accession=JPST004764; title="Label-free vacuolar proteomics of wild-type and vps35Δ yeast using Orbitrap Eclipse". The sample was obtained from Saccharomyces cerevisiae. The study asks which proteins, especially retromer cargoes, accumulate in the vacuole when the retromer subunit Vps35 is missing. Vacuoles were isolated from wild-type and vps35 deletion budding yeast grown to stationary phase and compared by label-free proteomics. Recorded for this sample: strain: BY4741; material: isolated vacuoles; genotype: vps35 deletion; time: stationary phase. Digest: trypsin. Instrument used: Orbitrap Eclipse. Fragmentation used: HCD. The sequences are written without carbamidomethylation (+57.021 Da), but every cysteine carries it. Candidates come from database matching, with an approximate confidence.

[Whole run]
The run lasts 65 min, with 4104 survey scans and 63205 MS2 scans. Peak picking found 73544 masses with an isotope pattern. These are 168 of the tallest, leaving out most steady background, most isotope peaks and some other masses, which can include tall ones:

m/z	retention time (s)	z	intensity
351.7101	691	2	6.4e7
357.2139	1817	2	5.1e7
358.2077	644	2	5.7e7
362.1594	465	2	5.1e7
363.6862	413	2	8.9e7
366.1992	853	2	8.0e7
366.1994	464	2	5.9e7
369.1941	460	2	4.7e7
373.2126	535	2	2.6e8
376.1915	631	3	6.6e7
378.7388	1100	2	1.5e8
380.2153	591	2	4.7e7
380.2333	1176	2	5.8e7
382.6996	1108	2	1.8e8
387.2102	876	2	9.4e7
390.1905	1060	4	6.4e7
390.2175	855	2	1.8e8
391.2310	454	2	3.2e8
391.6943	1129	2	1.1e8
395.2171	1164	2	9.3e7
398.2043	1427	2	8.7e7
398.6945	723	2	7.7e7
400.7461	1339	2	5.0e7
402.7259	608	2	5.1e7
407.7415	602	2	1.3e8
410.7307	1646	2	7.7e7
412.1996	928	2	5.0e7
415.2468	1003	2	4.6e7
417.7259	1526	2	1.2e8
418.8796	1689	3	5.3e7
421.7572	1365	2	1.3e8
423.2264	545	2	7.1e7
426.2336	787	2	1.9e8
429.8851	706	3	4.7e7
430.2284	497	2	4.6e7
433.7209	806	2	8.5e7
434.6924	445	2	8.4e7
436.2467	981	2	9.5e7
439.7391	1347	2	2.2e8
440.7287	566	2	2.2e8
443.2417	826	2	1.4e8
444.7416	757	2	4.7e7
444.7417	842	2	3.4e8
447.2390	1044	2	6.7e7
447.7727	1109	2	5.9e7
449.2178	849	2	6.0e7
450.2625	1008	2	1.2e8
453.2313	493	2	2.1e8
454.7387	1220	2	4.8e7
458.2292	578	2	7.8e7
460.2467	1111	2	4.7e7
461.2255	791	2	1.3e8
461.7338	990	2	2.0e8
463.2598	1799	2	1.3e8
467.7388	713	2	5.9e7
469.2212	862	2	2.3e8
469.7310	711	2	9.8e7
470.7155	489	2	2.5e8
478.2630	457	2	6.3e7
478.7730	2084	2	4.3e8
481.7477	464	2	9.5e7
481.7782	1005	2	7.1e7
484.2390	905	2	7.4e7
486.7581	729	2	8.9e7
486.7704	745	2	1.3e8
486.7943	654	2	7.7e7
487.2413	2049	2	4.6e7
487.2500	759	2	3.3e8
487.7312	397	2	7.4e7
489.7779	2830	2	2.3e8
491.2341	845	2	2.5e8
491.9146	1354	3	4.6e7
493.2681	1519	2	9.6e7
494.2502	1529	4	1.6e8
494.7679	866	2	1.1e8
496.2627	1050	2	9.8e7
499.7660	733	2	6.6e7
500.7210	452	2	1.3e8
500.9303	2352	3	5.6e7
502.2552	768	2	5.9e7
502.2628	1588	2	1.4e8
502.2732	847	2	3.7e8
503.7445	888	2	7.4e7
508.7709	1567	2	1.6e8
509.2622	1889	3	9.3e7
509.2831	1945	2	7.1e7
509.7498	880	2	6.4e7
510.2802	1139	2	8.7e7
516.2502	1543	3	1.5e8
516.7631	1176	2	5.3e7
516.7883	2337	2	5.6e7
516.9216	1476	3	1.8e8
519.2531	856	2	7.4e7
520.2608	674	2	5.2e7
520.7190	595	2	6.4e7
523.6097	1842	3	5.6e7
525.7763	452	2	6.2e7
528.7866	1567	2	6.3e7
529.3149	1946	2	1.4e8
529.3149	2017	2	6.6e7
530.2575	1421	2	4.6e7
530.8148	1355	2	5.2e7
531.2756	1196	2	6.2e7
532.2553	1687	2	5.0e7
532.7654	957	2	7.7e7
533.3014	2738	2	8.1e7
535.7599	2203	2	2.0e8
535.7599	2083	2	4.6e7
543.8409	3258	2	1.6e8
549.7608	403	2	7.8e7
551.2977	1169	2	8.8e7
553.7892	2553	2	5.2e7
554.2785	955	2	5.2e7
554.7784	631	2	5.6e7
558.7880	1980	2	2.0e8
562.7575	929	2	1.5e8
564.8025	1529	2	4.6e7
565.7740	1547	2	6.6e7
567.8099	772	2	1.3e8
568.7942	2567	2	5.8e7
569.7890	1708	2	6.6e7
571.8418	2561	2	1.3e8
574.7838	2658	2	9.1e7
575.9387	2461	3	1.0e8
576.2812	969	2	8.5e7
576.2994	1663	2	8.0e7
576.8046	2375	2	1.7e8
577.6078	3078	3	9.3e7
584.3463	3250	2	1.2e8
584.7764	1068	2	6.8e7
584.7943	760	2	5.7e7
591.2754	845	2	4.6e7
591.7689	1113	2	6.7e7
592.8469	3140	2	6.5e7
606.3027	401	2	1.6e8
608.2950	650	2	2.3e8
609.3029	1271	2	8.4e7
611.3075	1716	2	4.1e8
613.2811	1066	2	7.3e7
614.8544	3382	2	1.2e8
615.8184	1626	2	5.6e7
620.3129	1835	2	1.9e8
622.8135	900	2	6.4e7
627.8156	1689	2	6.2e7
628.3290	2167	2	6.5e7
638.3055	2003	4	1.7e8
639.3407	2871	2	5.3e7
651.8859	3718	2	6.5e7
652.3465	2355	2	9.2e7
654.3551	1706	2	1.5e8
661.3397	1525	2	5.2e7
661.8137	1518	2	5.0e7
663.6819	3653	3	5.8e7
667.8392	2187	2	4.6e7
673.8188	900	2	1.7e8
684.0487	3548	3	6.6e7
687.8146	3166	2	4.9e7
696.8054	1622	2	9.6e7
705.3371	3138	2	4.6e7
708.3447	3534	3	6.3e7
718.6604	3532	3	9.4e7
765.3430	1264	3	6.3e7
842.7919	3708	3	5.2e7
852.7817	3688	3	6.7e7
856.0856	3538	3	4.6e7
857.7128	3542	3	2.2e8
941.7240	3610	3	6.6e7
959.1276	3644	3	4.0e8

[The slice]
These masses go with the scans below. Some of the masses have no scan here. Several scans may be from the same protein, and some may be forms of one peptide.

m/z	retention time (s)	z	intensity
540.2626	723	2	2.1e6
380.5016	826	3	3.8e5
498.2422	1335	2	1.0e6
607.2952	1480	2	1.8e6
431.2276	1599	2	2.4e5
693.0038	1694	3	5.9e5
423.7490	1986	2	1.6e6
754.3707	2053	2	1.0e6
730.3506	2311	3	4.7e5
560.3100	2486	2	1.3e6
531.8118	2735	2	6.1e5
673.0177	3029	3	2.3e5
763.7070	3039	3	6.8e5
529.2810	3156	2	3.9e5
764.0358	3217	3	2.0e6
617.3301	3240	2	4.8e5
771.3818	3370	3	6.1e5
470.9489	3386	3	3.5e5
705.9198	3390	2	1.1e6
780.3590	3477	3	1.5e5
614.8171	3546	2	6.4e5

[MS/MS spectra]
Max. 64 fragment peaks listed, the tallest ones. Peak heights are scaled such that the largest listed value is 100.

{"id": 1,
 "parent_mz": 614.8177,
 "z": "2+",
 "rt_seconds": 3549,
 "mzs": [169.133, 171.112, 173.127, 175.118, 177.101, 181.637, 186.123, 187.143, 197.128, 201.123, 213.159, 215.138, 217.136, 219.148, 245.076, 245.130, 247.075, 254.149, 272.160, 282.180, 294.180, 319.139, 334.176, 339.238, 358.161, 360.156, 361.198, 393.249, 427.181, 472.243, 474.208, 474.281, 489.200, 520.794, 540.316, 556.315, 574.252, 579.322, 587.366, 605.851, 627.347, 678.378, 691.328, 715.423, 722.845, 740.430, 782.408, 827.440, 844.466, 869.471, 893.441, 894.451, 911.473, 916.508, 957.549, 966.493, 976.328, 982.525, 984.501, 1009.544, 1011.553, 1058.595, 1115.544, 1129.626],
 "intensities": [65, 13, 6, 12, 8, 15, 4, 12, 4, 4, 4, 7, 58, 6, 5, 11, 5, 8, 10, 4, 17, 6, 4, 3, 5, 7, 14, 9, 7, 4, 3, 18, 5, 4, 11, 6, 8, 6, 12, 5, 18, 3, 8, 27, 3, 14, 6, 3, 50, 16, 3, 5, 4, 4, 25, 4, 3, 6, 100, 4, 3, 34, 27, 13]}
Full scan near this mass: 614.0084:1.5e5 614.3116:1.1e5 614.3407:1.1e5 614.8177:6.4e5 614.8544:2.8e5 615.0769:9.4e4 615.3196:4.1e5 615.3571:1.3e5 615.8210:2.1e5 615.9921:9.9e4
Candidate: LMDEISFVFK
Probability correct: 0.99
Peaks accounted for: 217.136 a(2)+ | 245.130 b(2)+ | 294.180 y(2)+ | 334.176 SFV internal | 358.161 DEI internal | 360.156 b(3)+ | 393.249 y(3)+ | 489.200 b(4)+ | 540.316 y(4)+ | 627.347 y(5)+ | 740.430 y(6)+ | 869.471 y(7)+ | 966.493 y(8)-H2O+ | 984.501 y(8)+ | 1115.544 y(9)+
Looks chimeric with: VATLEQILWR, 2+, precursor 614.85. Ions: 171.112 b(2)+ | 175.118 y(1)+ | 272.160 b(3)+ | 361.198 y(2)+ | 474.281 y(3)+ | 587.366 y(4)+ | 715.423 y(5)+ | 844.466 y(6)+ | 957.549 y(7)+ | 1058.595 y(8)+ | 1129.626 y(9)+

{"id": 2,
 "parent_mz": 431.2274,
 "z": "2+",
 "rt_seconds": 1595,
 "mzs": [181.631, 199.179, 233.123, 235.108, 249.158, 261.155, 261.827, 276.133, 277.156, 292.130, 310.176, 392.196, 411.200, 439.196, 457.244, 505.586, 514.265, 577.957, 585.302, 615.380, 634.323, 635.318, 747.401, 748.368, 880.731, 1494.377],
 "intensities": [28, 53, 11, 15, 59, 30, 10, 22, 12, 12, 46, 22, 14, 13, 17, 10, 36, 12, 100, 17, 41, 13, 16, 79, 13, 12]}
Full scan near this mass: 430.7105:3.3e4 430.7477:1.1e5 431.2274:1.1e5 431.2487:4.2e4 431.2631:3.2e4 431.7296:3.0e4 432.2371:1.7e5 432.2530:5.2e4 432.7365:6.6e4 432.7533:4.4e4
Candidate: IYAGFYK
Probability correct: 0.99
Peaks accounted for: 235.108 YA internal | 249.158 a(2)+ | 276.133 AGF internal | 277.156 b(2)+ | 292.130 YAG internal | 310.176 y(2)+ | 439.196 YAGF internal | 457.244 y(3)+ | 514.265 y(4)+ | 585.302 y(5)+ | 748.368 y(6)+

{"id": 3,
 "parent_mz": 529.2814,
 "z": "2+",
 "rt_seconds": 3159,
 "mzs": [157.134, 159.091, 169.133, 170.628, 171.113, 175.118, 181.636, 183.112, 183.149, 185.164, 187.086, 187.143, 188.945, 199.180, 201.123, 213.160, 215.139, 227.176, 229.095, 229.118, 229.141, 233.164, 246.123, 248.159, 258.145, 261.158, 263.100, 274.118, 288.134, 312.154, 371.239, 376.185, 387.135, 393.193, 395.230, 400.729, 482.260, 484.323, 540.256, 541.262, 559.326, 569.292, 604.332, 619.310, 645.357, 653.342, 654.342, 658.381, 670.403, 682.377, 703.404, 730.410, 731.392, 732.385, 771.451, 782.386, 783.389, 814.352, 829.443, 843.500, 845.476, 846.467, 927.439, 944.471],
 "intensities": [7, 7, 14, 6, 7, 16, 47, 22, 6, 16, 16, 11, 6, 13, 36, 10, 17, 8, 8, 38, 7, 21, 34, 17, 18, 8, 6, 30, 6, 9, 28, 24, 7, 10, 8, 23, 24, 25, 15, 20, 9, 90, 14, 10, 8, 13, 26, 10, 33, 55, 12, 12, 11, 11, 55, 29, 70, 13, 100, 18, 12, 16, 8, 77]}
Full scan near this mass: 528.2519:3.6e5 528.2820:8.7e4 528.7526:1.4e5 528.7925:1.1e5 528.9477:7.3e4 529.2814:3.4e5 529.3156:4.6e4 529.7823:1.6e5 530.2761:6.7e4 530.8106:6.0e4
Candidate: LDFLSSFTK
Probability correct: 0.99
Peaks accounted for: 201.123 a(2)+ | 229.118 b(2)+ | 248.159 y(2)+ | 376.185 b(3)+ | 395.230 y(3)+ | 482.260 y(4)+ | 569.292 y(5)+ | 682.377 y(6)+ | 829.443 y(7)+ | 927.439 y(8)-NH3+ | 944.471 y(8)+
Looks chimeric with: SWELFSMR, 2+, precursor 528.25. Ions: 175.118 y(1)+ | 274.118 b(2)+ | 393.193 y(3)+ | 540.256 y(4)+ | 653.342 y(5)+ | 782.386 y(6)+

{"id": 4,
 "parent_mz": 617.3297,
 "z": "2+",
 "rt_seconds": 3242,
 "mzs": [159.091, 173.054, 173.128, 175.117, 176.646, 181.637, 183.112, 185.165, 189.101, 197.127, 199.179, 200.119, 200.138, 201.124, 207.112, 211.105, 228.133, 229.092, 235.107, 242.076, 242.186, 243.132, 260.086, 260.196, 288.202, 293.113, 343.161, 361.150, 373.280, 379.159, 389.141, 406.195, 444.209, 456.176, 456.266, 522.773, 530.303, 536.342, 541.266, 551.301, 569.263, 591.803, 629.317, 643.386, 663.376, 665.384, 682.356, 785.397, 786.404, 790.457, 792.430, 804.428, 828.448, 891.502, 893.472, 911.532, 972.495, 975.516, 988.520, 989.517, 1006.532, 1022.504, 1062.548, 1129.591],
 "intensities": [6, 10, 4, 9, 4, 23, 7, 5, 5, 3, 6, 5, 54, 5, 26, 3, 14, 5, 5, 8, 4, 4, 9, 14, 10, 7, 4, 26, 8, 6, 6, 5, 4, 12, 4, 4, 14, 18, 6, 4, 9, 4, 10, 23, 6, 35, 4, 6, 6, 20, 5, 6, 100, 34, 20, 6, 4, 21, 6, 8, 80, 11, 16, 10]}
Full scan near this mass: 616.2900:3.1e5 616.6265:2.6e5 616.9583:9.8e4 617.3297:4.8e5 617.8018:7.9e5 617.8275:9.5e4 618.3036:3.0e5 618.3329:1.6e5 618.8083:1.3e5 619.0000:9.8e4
Candidate: NLDTFLNQLR
Probability correct: 0.99
Peaks accounted for: 175.117 y(1)+ | 200.138 a(2)+ | 211.105 b(2)-NH3+ | 228.133 b(2)+ | 288.202 y(2)+ | 343.161 b(3)+ | 444.209 b(4)+ | 530.303 y(4)+ | 551.301 y(9)-H2O++ | 643.386 y(5)+ | 790.457 y(6)+ | 891.502 y(7)+ | 988.520 y(8)-H2O+ | 989.517 y(8)-H2O+ M+1 | 1006.532 y(8)+
Looks chimeric with: GDSFYEYLLK, 2+, precursor 617.80. Ions: 173.054 b(2)+ | 260.086 b(3)+ | 260.196 y(2)+ | 373.280 y(3)+ | 536.342 y(4)+ | 665.384 y(5)+ | 828.448 y(6)+ | 975.516 y(7)+ | 1062.548 y(8)+

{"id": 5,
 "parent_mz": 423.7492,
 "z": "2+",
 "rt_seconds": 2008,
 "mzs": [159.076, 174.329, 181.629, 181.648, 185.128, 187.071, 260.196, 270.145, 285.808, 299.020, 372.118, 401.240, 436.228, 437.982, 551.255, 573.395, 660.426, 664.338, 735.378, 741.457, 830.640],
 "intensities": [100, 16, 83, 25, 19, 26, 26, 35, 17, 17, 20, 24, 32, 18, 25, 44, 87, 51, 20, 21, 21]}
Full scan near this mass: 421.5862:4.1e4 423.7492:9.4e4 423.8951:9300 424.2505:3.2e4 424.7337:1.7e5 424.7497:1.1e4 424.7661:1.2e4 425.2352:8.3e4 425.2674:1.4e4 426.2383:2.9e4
Candidate: DASSLLLK
Probability correct: 0.90
Peaks accounted for: 159.076 a(2)+ | 187.071 b(2)+ | 260.196 y(2)+ | 401.240 SSLL internal | 573.395 y(5)+ | 660.426 y(6)+

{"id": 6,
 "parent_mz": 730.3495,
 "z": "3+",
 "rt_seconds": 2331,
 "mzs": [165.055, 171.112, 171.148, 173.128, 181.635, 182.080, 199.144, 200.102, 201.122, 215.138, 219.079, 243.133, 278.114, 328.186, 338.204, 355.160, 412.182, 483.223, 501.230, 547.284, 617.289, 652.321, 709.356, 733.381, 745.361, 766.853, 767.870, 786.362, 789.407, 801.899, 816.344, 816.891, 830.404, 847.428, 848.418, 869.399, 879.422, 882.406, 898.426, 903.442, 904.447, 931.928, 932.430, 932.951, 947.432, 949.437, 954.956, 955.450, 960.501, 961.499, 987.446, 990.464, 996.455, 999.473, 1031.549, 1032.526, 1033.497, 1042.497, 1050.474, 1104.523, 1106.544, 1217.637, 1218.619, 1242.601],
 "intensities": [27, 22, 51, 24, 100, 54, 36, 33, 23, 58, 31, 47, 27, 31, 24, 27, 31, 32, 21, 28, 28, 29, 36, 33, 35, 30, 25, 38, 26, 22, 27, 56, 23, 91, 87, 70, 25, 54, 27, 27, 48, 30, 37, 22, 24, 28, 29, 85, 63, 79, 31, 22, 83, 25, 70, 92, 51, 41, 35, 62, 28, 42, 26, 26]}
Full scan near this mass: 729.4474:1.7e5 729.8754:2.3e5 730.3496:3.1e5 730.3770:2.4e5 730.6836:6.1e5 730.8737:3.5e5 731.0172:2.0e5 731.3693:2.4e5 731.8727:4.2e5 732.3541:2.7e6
Candidate: none found

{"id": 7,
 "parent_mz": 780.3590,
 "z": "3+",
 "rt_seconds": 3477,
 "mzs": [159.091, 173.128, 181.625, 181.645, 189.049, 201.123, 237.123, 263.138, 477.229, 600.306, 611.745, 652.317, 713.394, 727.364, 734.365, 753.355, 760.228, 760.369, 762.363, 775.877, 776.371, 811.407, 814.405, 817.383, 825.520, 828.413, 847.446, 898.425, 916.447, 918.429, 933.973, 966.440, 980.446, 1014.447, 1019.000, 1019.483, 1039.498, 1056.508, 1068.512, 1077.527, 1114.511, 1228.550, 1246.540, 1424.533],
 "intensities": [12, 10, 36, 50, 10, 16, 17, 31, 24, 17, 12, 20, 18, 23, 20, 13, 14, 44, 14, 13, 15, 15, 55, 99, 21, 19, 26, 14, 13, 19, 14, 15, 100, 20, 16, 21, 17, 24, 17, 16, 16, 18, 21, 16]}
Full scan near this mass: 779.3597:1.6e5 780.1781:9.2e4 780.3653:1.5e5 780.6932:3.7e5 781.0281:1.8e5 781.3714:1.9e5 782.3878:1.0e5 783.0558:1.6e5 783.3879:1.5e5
Candidate: SGIQDVEVDSDTLYGPWSDAGK
Probability correct: 0.90
Peaks accounted for: 159.091 imm. W | 477.229 y(5)+ | 600.306 b(6)+ | 760.369 y(7)+ | 817.383 y(8)+ | 828.413 b(8)+ | 980.446 y(9)+ | 1246.540 b(12)+

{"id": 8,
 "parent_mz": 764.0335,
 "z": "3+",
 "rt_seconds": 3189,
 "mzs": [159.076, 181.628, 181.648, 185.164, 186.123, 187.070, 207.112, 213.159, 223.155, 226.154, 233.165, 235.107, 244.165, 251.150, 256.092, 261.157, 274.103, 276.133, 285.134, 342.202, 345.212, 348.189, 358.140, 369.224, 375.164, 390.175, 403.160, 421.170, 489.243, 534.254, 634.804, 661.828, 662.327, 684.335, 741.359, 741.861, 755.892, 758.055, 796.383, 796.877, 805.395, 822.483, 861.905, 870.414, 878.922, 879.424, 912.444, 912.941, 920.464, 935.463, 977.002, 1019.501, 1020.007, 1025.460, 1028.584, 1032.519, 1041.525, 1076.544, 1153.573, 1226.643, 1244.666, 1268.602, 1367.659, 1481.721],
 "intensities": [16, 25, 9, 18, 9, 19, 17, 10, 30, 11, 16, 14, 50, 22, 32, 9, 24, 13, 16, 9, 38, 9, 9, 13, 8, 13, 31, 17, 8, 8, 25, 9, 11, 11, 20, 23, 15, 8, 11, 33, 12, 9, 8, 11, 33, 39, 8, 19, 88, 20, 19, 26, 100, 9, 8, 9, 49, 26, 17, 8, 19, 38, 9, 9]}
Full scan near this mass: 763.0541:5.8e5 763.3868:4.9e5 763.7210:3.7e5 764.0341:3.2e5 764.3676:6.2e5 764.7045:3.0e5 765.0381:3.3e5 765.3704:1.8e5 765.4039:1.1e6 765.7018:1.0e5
Candidate: DASFLFQNVN(deam)GNCHNLITPK
Probability correct: 0.99
Peaks accounted for: 159.076 a(2)+ | 187.070 b(2)+ | 226.154 y(2)-H2O+ | 244.165 y(2)+ | 256.092 b(3)-H2O+ | 274.103 b(3)+ | 345.212 y(3)+ | 348.189 SFL internal | 390.175 FQN internal | 403.160 b(4)-H2O+ | 421.170 b(4)+ | 489.243 FQNV internal | 534.254 b(5)+ | 634.804 y(11)++ | 684.335 y(12)++ | 741.359 y(13)++ | 741.861 y(13)++ M+1 | 796.383 y(14)-H2O++ | 796.877 y(14)-NH3++ | 805.395 y(14)++ | 822.483 y(7)+ | 870.414 y(15)-NH3++ | 878.922 y(15)++ | 879.424 y(15)++ M+1 | 935.463 y(16)++ | 1153.573 y(10)+ | 1268.602 y(11)+ | 1367.659 y(12)+ | 1481.721 y(13)+

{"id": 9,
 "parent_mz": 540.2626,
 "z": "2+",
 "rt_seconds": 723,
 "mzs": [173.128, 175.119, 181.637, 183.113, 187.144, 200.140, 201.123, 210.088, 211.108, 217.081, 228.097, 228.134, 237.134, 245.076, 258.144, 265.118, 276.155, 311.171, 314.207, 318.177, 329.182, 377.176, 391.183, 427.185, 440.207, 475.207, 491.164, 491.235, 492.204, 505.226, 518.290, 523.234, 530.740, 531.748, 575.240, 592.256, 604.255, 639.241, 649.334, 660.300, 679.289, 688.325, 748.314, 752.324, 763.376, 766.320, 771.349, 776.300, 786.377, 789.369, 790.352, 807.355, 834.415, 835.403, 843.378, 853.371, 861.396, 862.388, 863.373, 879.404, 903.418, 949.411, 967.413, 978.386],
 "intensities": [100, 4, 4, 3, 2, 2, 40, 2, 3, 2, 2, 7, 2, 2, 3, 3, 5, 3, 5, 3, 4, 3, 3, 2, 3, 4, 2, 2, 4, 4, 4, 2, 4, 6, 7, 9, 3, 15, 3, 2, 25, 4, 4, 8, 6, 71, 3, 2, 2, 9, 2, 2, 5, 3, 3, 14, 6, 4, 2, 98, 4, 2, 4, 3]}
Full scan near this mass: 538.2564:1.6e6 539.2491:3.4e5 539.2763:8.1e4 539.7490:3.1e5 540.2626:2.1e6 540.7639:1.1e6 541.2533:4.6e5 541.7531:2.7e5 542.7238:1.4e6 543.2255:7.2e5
Candidate: SILSSSNDEK
Probability correct: 0.99
Peaks accounted for: 173.128 a(2)+ | 183.113 b(2)-H2O+ | 201.123 b(2)+ | 217.081 DE-CO internal | 245.076 DE internal | 258.144 y(2)-H2O+ | 276.155 y(2)+ | 314.207 b(3)+ | 391.183 y(3)+ | 440.207 y(8)++ | 505.226 y(4)+ | 531.748 p-NH3++ | 592.256 y(5)+ | 679.289 y(6)+ | 748.314 y(7)-H2O+ | 766.320 y(7)+ | 861.396 y(8)-H2O+ | 879.404 y(8)+
Looks chimeric with: LNTIM(ox)DSDR, 2+, precursor 540.75. Ions: 175.119 y(1)+ | 228.134 b(2)+ | 329.182 b(3)+ | 377.176 y(3)+ | 492.204 y(4)+ | 639.241 y(5)+ | 752.324 y(6)+ | 853.371 y(7)+ | 967.413 y(8)+

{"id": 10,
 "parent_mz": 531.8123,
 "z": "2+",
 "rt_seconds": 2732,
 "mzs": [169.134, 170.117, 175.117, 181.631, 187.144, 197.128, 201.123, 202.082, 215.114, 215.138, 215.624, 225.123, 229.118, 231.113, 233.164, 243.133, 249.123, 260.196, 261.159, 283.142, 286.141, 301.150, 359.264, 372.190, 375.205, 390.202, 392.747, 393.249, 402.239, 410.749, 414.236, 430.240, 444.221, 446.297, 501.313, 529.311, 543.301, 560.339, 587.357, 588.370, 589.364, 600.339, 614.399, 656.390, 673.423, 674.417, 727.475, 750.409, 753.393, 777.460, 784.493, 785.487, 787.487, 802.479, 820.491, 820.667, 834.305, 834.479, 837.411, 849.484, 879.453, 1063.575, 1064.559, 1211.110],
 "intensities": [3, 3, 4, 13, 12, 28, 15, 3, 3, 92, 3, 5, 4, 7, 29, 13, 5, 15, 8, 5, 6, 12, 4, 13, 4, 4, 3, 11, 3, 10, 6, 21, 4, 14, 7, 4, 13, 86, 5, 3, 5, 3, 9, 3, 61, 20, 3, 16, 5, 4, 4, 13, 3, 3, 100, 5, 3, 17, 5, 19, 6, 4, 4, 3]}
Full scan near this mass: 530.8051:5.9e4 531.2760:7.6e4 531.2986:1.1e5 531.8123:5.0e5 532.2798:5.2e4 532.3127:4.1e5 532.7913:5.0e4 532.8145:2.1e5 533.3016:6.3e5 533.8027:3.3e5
Candidate: EIFINSVLK
Probability correct: 0.99
Peaks accounted for: 202.082 NS internal | 215.138 a(2)+ | 225.123 b(2)-H2O+ | 233.164 IF-CO internal | 243.133 b(2)+ | 260.196 y(2)+ | 261.159 IF internal | 283.142 NSV-H2O internal | 301.150 NSV internal | 359.264 y(3)+ | 372.190 b(3)-H2O+ | 375.205 FIN internal | 390.202 b(3)+ | 402.239 y(7)-NH3++ | 410.749 y(7)++ | 414.236 INSV internal | 446.297 y(4)+ | 560.339 y(5)+ | 656.390 y(6)-NH3+ | 673.423 y(6)+ | 802.479 y(7)-H2O+ | 820.491 y(7)+
Looks chimeric with: LLSAHDLELAVPGTR, 3+, precursor 531.30. Ions: 175.117 y(1)+ | 430.240 y(4)+ | 529.311 y(5)+ | 750.409 b(7)+ | 879.453 b(8)+ | 1063.575 b(10)+

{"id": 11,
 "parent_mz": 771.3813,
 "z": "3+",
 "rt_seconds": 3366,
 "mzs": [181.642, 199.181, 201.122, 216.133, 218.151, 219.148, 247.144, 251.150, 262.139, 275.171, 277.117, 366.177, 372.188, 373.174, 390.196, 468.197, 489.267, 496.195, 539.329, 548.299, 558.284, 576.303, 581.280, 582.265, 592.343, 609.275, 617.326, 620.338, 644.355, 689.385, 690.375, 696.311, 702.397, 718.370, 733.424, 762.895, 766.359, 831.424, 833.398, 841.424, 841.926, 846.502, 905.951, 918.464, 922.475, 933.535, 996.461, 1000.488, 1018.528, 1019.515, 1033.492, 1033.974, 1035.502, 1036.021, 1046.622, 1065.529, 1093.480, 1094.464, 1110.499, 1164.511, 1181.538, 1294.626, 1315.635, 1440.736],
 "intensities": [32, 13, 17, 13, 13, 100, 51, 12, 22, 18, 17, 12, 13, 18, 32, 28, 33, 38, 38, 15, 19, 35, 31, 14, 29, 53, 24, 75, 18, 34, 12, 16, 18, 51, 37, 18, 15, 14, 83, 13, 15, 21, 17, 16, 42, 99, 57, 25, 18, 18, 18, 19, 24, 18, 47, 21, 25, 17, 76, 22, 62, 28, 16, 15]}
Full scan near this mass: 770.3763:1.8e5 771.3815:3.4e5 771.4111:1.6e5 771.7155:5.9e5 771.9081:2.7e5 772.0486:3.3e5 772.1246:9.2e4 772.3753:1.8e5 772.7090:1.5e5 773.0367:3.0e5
Candidate: VFESLINSQLANYDTQVQDK
Probability correct: 0.99
Peaks accounted for: 201.122 SL internal | 219.148 a(2)+ | 247.144 b(2)+ | 262.139 y(2)+ | 277.117 FE internal | 372.188 y(3)-H2O+ | 373.174 y(3)-NH3+ | 390.196 y(3)+ | 489.267 y(4)+ | 558.284 b(5)-H2O+ | 576.303 b(5)+ | 582.265 y(10)-H2O++ | 617.326 y(5)+ | 689.385 b(6)+ | 718.370 y(6)+ | 833.398 y(7)+ | 996.461 y(8)+ | 1018.528 b(9)+ | 1033.492 y(18)++ | 1093.480 y(9)-NH3+ | 1110.499 y(9)+ | 1164.511 y(10)-NH3+ | 1181.538 y(10)+ | 1294.626 y(11)+

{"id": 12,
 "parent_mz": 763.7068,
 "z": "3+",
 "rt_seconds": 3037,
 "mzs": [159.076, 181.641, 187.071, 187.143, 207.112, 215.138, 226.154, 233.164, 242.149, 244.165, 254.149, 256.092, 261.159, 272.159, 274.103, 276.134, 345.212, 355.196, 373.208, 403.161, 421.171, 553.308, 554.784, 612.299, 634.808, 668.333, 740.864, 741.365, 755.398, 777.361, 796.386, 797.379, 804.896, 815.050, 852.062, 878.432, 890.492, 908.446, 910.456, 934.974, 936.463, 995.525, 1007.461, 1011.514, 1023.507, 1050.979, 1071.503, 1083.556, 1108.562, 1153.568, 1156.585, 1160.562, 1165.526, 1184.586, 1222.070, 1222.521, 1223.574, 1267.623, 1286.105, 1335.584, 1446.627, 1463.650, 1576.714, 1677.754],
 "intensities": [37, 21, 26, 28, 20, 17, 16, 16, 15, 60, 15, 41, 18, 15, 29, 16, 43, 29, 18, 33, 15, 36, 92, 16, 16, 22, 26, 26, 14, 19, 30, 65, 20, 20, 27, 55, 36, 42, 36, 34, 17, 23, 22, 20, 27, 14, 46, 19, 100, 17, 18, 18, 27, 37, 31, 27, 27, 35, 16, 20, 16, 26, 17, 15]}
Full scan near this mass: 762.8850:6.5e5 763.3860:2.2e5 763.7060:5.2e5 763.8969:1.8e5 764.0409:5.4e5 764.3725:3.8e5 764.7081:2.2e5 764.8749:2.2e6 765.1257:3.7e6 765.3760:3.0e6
Relative to scan 8, the neutral mass is about 0.98 Da lighter. The peaks in common include scan 8's b(2)+, b(3)+, b(4)+, y(2)+, y(3)+ and y(10)+. Moved by the same mass, divided by the ion's charge: scan 8's y(11)+ to 1267.623, y(13)++ to 740.864, y(14)++ to 804.896, y(15)++ to 878.432, y(16)++ to 934.974.
Candidate: DASFLFQNVNGNCHNLITPK
Probability correct: 0.99
Peaks accounted for: 159.076 a(2)+ | 187.071 b(2)+ | 226.154 y(2)-H2O+ | 244.165 y(2)+ | 256.092 b(3)-H2O+ | 274.103 b(3)+ | 345.212 y(3)+ | 403.161 b(4)-H2O+ | 421.171 b(4)+ | 740.864 y(13)++ | 741.365 y(13)++ M+1 | 796.386 y(14)-NH3++ | 804.896 y(14)++ | 878.432 y(15)++ | 934.974 y(16)++ | 1153.568 y(10)+ | 1267.623 y(11)+

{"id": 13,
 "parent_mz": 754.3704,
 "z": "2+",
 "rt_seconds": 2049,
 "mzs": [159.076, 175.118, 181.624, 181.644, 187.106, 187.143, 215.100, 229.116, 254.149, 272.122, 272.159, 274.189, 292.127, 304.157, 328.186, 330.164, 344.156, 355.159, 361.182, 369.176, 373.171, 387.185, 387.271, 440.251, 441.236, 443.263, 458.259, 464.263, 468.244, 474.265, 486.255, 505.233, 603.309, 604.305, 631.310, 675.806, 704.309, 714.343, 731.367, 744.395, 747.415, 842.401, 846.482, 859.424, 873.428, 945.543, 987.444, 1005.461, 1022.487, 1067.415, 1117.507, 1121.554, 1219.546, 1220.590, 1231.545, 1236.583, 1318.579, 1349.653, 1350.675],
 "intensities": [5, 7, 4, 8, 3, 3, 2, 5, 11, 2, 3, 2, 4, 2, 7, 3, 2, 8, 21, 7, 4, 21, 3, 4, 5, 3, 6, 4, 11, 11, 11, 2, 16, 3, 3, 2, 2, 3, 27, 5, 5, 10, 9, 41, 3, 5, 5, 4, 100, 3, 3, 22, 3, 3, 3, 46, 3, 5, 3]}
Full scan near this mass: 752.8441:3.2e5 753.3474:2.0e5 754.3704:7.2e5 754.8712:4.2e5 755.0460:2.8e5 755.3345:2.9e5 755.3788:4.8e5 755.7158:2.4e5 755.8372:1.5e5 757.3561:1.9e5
Candidate: GTIDVYQQEIGER
Probability correct: 0.99
Peaks accounted for: 159.076 b(2)+ | 175.118 y(1)+ | 187.106 DV-CO internal | 215.100 DV internal | 229.116 ID internal | 254.149 b(3)-H2O+ | 272.159 b(3)+ | 292.127 YQ internal | 304.157 y(2)+ | 328.186 IDV internal | 330.164 TID internal | 344.156 y(3)-NH3+ | 361.182 y(3)+ | 369.176 b(4)-H2O+ | 387.185 b(4)+ | 458.259 a(5)+ | 468.244 b(5)-H2O+ | 474.265 y(4)+ | 486.255 b(5)+ | 603.309 y(5)+ | 631.310 b(6)-H2O+ | 714.343 y(6)-NH3+ | 731.367 y(6)+ | 842.401 y(7)-NH3+ | 859.424 y(7)+ | 1005.461 y(8)-NH3+ | 1022.487 y(8)+ | 1121.554 y(9)+ | 1219.546 y(10)-NH3+ | 1236.583 y(10)+ | 1349.653 y(11)+

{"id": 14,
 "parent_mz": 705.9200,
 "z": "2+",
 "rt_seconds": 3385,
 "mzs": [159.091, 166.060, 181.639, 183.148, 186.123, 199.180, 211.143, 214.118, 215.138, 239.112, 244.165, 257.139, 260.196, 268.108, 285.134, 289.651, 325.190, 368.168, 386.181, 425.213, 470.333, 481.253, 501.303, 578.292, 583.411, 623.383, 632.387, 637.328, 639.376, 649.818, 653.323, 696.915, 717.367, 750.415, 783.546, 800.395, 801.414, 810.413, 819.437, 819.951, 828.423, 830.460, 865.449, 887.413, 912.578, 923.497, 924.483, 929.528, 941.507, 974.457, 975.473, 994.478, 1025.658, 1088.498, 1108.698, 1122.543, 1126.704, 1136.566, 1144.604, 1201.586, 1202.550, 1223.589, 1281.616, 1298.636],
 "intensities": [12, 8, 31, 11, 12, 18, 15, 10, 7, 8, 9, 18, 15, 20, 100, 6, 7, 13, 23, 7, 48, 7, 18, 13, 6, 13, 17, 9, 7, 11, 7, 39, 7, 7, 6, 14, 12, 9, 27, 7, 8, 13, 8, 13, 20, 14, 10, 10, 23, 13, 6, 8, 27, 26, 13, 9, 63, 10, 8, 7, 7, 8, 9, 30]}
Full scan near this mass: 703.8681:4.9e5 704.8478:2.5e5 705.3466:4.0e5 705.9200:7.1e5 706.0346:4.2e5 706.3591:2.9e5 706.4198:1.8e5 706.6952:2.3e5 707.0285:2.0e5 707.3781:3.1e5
Candidate: FHTIESLLPLIK
Probability correct: 0.99
Peaks accounted for: 183.148 LP-CO internal | 211.143 LP internal | 215.138 TI internal | 257.139 a(2)+ | 260.196 y(2)+ | 285.134 b(2)+ | 368.168 b(3)-H2O+ | 386.181 b(3)+ | 470.333 y(4)+ | 481.253 b(4)-H2O+ | 583.411 y(5)+ | 623.383 y(11)-H2O++ | 632.387 y(11)++ | 696.915 p-H2O++ | 810.413 b(7)-H2O+ | 828.423 b(7)+ | 912.578 y(8)+ | 923.497 b(8)-H2O+ | 941.507 b(8)+ | 1025.658 y(9)+ | 1108.698 y(10)-H2O+ | 1126.704 y(10)+
Looks chimeric with: HTEPLQLPLNSSFLDYSR, 3+, precursor 706.36. Ions: 239.112 b(2)+ | 425.213 y(3)+ | 578.292 b(5)+ | 653.323 y(5)+ | 800.395 y(6)+ | 819.437 b(7)+ | 974.457 y(8)+ | 1088.498 y(9)+ | 1201.586 y(10)+ | 1298.636 y(11)+

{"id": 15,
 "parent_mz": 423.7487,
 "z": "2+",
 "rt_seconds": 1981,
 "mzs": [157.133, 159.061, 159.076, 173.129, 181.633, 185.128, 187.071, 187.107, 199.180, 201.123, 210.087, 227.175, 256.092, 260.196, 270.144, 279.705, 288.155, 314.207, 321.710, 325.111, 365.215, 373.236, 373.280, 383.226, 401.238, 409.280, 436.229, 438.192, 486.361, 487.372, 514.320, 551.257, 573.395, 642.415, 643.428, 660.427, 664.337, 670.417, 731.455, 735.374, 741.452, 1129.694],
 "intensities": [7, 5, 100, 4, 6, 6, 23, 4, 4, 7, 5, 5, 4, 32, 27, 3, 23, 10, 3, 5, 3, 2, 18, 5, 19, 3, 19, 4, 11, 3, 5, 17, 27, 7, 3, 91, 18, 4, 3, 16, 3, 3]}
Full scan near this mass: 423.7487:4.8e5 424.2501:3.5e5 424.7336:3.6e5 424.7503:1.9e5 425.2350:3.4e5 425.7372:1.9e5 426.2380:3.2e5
Same precursor as scan 5 and at about the same time. Shared peaks include scan 5's b(2)+, y(2)+, y(5)+ and y(6)+.
Candidate: DASSLLLK
Probability correct: 0.99
Peaks accounted for: 159.076 a(2)+ | 173.129 SL-CO internal | 187.071 b(2)+ | 199.180 LL-CO internal | 201.123 SL internal | 227.175 LL internal | 256.092 b(3)-H2O+ | 260.196 y(2)+ | 270.144 SSL-H2O internal | 288.155 SSL internal | 314.207 SLL internal | 321.710 y(6)-H2O++ | 373.280 y(3)+ | 401.238 SSLL internal | 486.361 y(4)+ | 573.395 y(5)+ | 642.415 y(6)-H2O+ | 660.427 y(6)+

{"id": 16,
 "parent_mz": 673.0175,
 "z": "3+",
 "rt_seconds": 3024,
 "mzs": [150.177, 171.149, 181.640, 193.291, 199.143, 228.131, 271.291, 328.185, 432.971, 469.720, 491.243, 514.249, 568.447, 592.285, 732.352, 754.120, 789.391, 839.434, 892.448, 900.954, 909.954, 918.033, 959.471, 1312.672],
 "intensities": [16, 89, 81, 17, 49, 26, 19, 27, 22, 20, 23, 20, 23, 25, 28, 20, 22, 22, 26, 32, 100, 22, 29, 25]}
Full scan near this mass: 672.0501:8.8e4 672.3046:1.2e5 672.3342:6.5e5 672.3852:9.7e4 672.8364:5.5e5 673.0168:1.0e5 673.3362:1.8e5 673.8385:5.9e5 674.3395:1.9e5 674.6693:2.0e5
Candidate: VVELLSNHCFLLTGATDK
Probability correct: 0.90
Peaks accounted for: 171.149 a(2)+ | 199.143 b(2)+ | 328.185 b(3)+ | 491.243 y(5)+ | 592.285 y(6)+ | 732.352 y(13)++ | 900.954 y(16)-H2O++ | 909.954 y(16)++ | 959.471 y(17)++ | 1312.672 b(11)+

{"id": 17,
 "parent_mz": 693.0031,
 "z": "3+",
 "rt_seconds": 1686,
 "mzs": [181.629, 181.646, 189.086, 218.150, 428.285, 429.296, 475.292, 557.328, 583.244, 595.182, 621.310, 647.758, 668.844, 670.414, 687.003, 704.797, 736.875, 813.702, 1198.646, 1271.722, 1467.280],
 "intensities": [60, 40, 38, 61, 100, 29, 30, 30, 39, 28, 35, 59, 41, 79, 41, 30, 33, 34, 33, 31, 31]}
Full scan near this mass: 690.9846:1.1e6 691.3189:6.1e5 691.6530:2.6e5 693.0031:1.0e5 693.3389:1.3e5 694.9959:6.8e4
Candidate: DTM(ox)QIHHGNDEILEPLAK
Probability correct: 0.90
Peaks accounted for: 189.086 a(2)+ | 218.150 y(2)+ | 428.285 y(4)+ | 557.328 y(5)+ | 583.244 b(10)++ | 647.758 b(11)++ | 670.414 y(6)+ | 687.003 p-H2O+++ | 736.875 y(13)++ | 1198.646 y(11)+

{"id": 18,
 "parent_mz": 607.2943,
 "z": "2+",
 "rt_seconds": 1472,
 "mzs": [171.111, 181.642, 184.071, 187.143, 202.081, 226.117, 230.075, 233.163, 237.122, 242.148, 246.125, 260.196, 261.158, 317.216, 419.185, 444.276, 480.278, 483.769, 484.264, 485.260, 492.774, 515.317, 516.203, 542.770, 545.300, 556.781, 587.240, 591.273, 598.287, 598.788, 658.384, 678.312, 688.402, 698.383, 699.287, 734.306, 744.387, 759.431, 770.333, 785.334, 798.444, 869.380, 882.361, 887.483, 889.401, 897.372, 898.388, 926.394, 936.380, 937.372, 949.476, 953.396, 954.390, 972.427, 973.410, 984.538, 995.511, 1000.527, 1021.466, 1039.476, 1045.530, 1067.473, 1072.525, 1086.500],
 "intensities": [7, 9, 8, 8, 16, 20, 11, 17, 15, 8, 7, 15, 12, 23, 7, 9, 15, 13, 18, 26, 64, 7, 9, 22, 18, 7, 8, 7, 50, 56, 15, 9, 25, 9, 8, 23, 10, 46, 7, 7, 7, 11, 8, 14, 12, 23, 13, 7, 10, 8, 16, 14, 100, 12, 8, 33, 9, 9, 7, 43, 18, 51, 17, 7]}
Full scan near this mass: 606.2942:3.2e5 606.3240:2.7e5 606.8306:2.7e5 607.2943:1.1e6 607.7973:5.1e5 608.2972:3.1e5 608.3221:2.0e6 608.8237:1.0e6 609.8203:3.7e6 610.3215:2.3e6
Candidate: EDRDAFYGLK
Probability correct: 0.99
Peaks accounted for: 260.196 y(2)+ | 317.216 y(3)+ | 480.278 y(4)+ | 485.260 y(8)++ | 516.203 b(4)+ | 542.770 y(9)++ | 587.240 b(5)+ | 598.287 p-H2O++ | 598.788 p-H2O++ M+1 | 698.383 y(6)+ | 734.306 b(6)+ | 897.372 b(7)+ | 926.394 a(8)+ | 936.380 b(8)-H2O+ | 937.372 b(8)-NH3+ | 954.390 b(8)+ | 1039.476 a(9)+ | 1067.473 b(9)+

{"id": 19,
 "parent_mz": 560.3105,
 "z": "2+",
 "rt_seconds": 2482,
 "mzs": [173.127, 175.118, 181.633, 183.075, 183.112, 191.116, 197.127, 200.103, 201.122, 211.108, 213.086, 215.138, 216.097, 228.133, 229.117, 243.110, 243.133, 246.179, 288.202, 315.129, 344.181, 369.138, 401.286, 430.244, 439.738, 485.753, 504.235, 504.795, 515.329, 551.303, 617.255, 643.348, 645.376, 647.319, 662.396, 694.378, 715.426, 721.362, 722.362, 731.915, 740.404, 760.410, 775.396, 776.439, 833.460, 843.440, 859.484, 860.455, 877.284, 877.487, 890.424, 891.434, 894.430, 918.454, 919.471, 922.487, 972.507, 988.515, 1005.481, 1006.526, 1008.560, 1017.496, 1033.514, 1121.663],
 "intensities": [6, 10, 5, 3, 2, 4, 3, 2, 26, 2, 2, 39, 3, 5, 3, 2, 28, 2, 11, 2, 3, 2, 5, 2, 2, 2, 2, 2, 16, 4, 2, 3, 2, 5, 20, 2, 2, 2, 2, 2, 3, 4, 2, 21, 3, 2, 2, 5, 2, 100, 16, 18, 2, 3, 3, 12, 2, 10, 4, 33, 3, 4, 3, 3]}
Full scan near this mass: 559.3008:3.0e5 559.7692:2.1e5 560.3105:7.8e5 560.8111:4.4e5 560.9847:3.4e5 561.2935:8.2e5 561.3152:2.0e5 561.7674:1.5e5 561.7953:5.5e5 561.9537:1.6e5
Candidate: IETNFNILR
Probability correct: 0.99
Peaks accounted for: 175.118 y(1)+ | 215.138 a(2)+ | 216.097 TN internal | 228.133 NI internal | 243.133 b(2)+ | 288.202 y(2)+ | 344.181 b(3)+ | 401.286 y(3)+ | 430.244 y(7)-H2O++ | 515.329 y(4)+ | 551.303 p-H2O++ | 645.376 y(5)-NH3+ | 662.396 y(5)+ | 776.439 y(6)+ | 859.484 y(7)-H2O+ | 860.455 y(7)-NH3+ | 877.487 y(7)+ | 988.515 y(8)-H2O+ | 1006.526 y(8)+

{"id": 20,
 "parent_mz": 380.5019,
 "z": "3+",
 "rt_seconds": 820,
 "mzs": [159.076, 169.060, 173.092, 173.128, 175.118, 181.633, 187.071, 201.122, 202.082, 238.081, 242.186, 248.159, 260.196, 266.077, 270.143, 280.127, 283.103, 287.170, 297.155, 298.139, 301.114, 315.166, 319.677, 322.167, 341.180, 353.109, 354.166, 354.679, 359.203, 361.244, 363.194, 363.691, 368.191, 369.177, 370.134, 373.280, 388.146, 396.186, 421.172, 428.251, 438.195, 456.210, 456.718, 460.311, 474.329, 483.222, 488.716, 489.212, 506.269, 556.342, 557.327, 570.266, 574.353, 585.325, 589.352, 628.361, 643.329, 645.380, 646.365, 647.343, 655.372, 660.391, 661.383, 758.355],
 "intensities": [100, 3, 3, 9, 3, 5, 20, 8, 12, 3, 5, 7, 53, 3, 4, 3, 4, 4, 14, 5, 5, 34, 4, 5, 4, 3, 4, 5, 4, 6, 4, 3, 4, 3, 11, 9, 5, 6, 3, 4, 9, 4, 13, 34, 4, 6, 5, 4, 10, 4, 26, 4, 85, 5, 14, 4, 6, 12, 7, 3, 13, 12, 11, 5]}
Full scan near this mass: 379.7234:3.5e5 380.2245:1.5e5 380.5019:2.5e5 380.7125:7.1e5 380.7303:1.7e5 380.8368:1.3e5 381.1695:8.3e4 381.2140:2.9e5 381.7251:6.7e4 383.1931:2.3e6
Candidate: YGPDHFTM(ox)R
Probability correct: 0.50
Peaks accounted for: 175.118 y(1)+ | 322.167 y(5)-CH4SO++ | 354.166 y(5)++ | 359.203 y(3)-CH4SO+ | 456.718 y(8)-CH4SO++ | 488.716 y(8)++ | 506.269 y(4)-CH4SO+ | 570.266 y(4)+ | 643.329 y(5)-CH4SO+ | 758.355 y(6)-CH4SO+
Looks chimeric with: DANSIIK, 2+, precursor 380.71. Ions: 187.071 b(2)+ | 260.196 y(2)+ | 301.114 b(3)+ | 373.280 y(3)+ | 388.146 b(4)+ | 460.311 y(4)+ | 574.353 y(5)+

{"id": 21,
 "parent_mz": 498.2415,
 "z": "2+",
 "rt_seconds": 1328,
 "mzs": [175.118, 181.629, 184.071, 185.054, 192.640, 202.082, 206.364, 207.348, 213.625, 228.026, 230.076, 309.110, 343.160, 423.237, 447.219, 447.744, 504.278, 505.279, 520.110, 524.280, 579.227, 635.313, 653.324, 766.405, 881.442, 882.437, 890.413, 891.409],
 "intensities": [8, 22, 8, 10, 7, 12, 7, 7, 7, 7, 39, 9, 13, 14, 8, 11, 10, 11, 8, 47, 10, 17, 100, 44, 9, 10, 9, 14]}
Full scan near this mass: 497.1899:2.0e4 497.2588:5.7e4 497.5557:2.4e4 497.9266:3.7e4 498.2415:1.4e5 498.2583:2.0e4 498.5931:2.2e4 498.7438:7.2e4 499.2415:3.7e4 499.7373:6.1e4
Candidate: NDIETFTR
Probability correct: 0.99
Peaks accounted for: 175.118 y(1)+ | 202.082 a(2)+ | 230.076 b(2)+ | 343.160 b(3)+ | 423.237 y(3)+ | 524.280 y(4)+ | 635.313 y(5)-H2O+ | 653.324 y(5)+ | 766.405 y(6)+ | 881.442 y(7)+

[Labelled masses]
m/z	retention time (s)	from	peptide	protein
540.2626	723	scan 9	SILSSSNDEK	GPI13
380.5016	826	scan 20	YGPDHFTM(ox)R (only a guess)	GPI13, if the peptide is right
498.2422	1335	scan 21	NDIETFTR	RCY1
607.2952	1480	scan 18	EDRDAFYGLK	CHS3
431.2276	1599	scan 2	IYAGFYK	CHS3
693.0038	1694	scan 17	DTM(ox)QIHHGNDEILEPLAK	GPI13
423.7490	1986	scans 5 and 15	DASSLLLK	GPI13
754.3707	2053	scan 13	GTIDVYQQEIGER	RCY1
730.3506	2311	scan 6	not assigned	-
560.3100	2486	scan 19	IETNFNILR	RCY1
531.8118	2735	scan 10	EIFINSVLK	RCY1
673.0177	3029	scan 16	VVELLSNHCFLLTGATDK	RCY1
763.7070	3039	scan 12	DASFLFQNVNGNCHNLITPK	CHS3
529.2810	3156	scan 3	LDFLSSFTK	RCY1
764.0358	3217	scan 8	DASFLFQNVN(deam)GNCHNLITPK	CHS3
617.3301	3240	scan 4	NLDTFLNQLR	RCY1
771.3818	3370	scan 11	VFESLINSQLANYDTQVQDK	RCY1
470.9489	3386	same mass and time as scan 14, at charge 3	FHTIESLLPLIK	RCY1
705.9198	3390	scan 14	FHTIESLLPLIK	RCY1
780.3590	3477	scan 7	SGIQDVEVDSDTLYGPWSDAGK	CHS3
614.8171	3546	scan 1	LMDEISFVFK	RCY1

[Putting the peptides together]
- Scans 1, 3, 4, 10, 11, 13, 14, 16, 19 and 21: 10 peptides of Recyclin-1 (RCY1, P39531). These scans cover residues 146-171, 246-255, 368-387, 451-459, 517-528, 653-662 and 693-723 of its 840 residues.
- Scans 2, 7, 8, 12 and 18: 4 peptides of Chitin synthase 3 (CHS3, P29465). These scans cover residues 260-301, 348-357 and 742-748 of its 1165 residues.
- Scans 5, 9, 15 and 17: 3 peptides of GPI ethanolamine phosphate transferase 3 (GPI13, Q07830). These scans cover residues 9-18, 126-133 and 393-410 of its 1017 residues. Scan 20 may belong here too.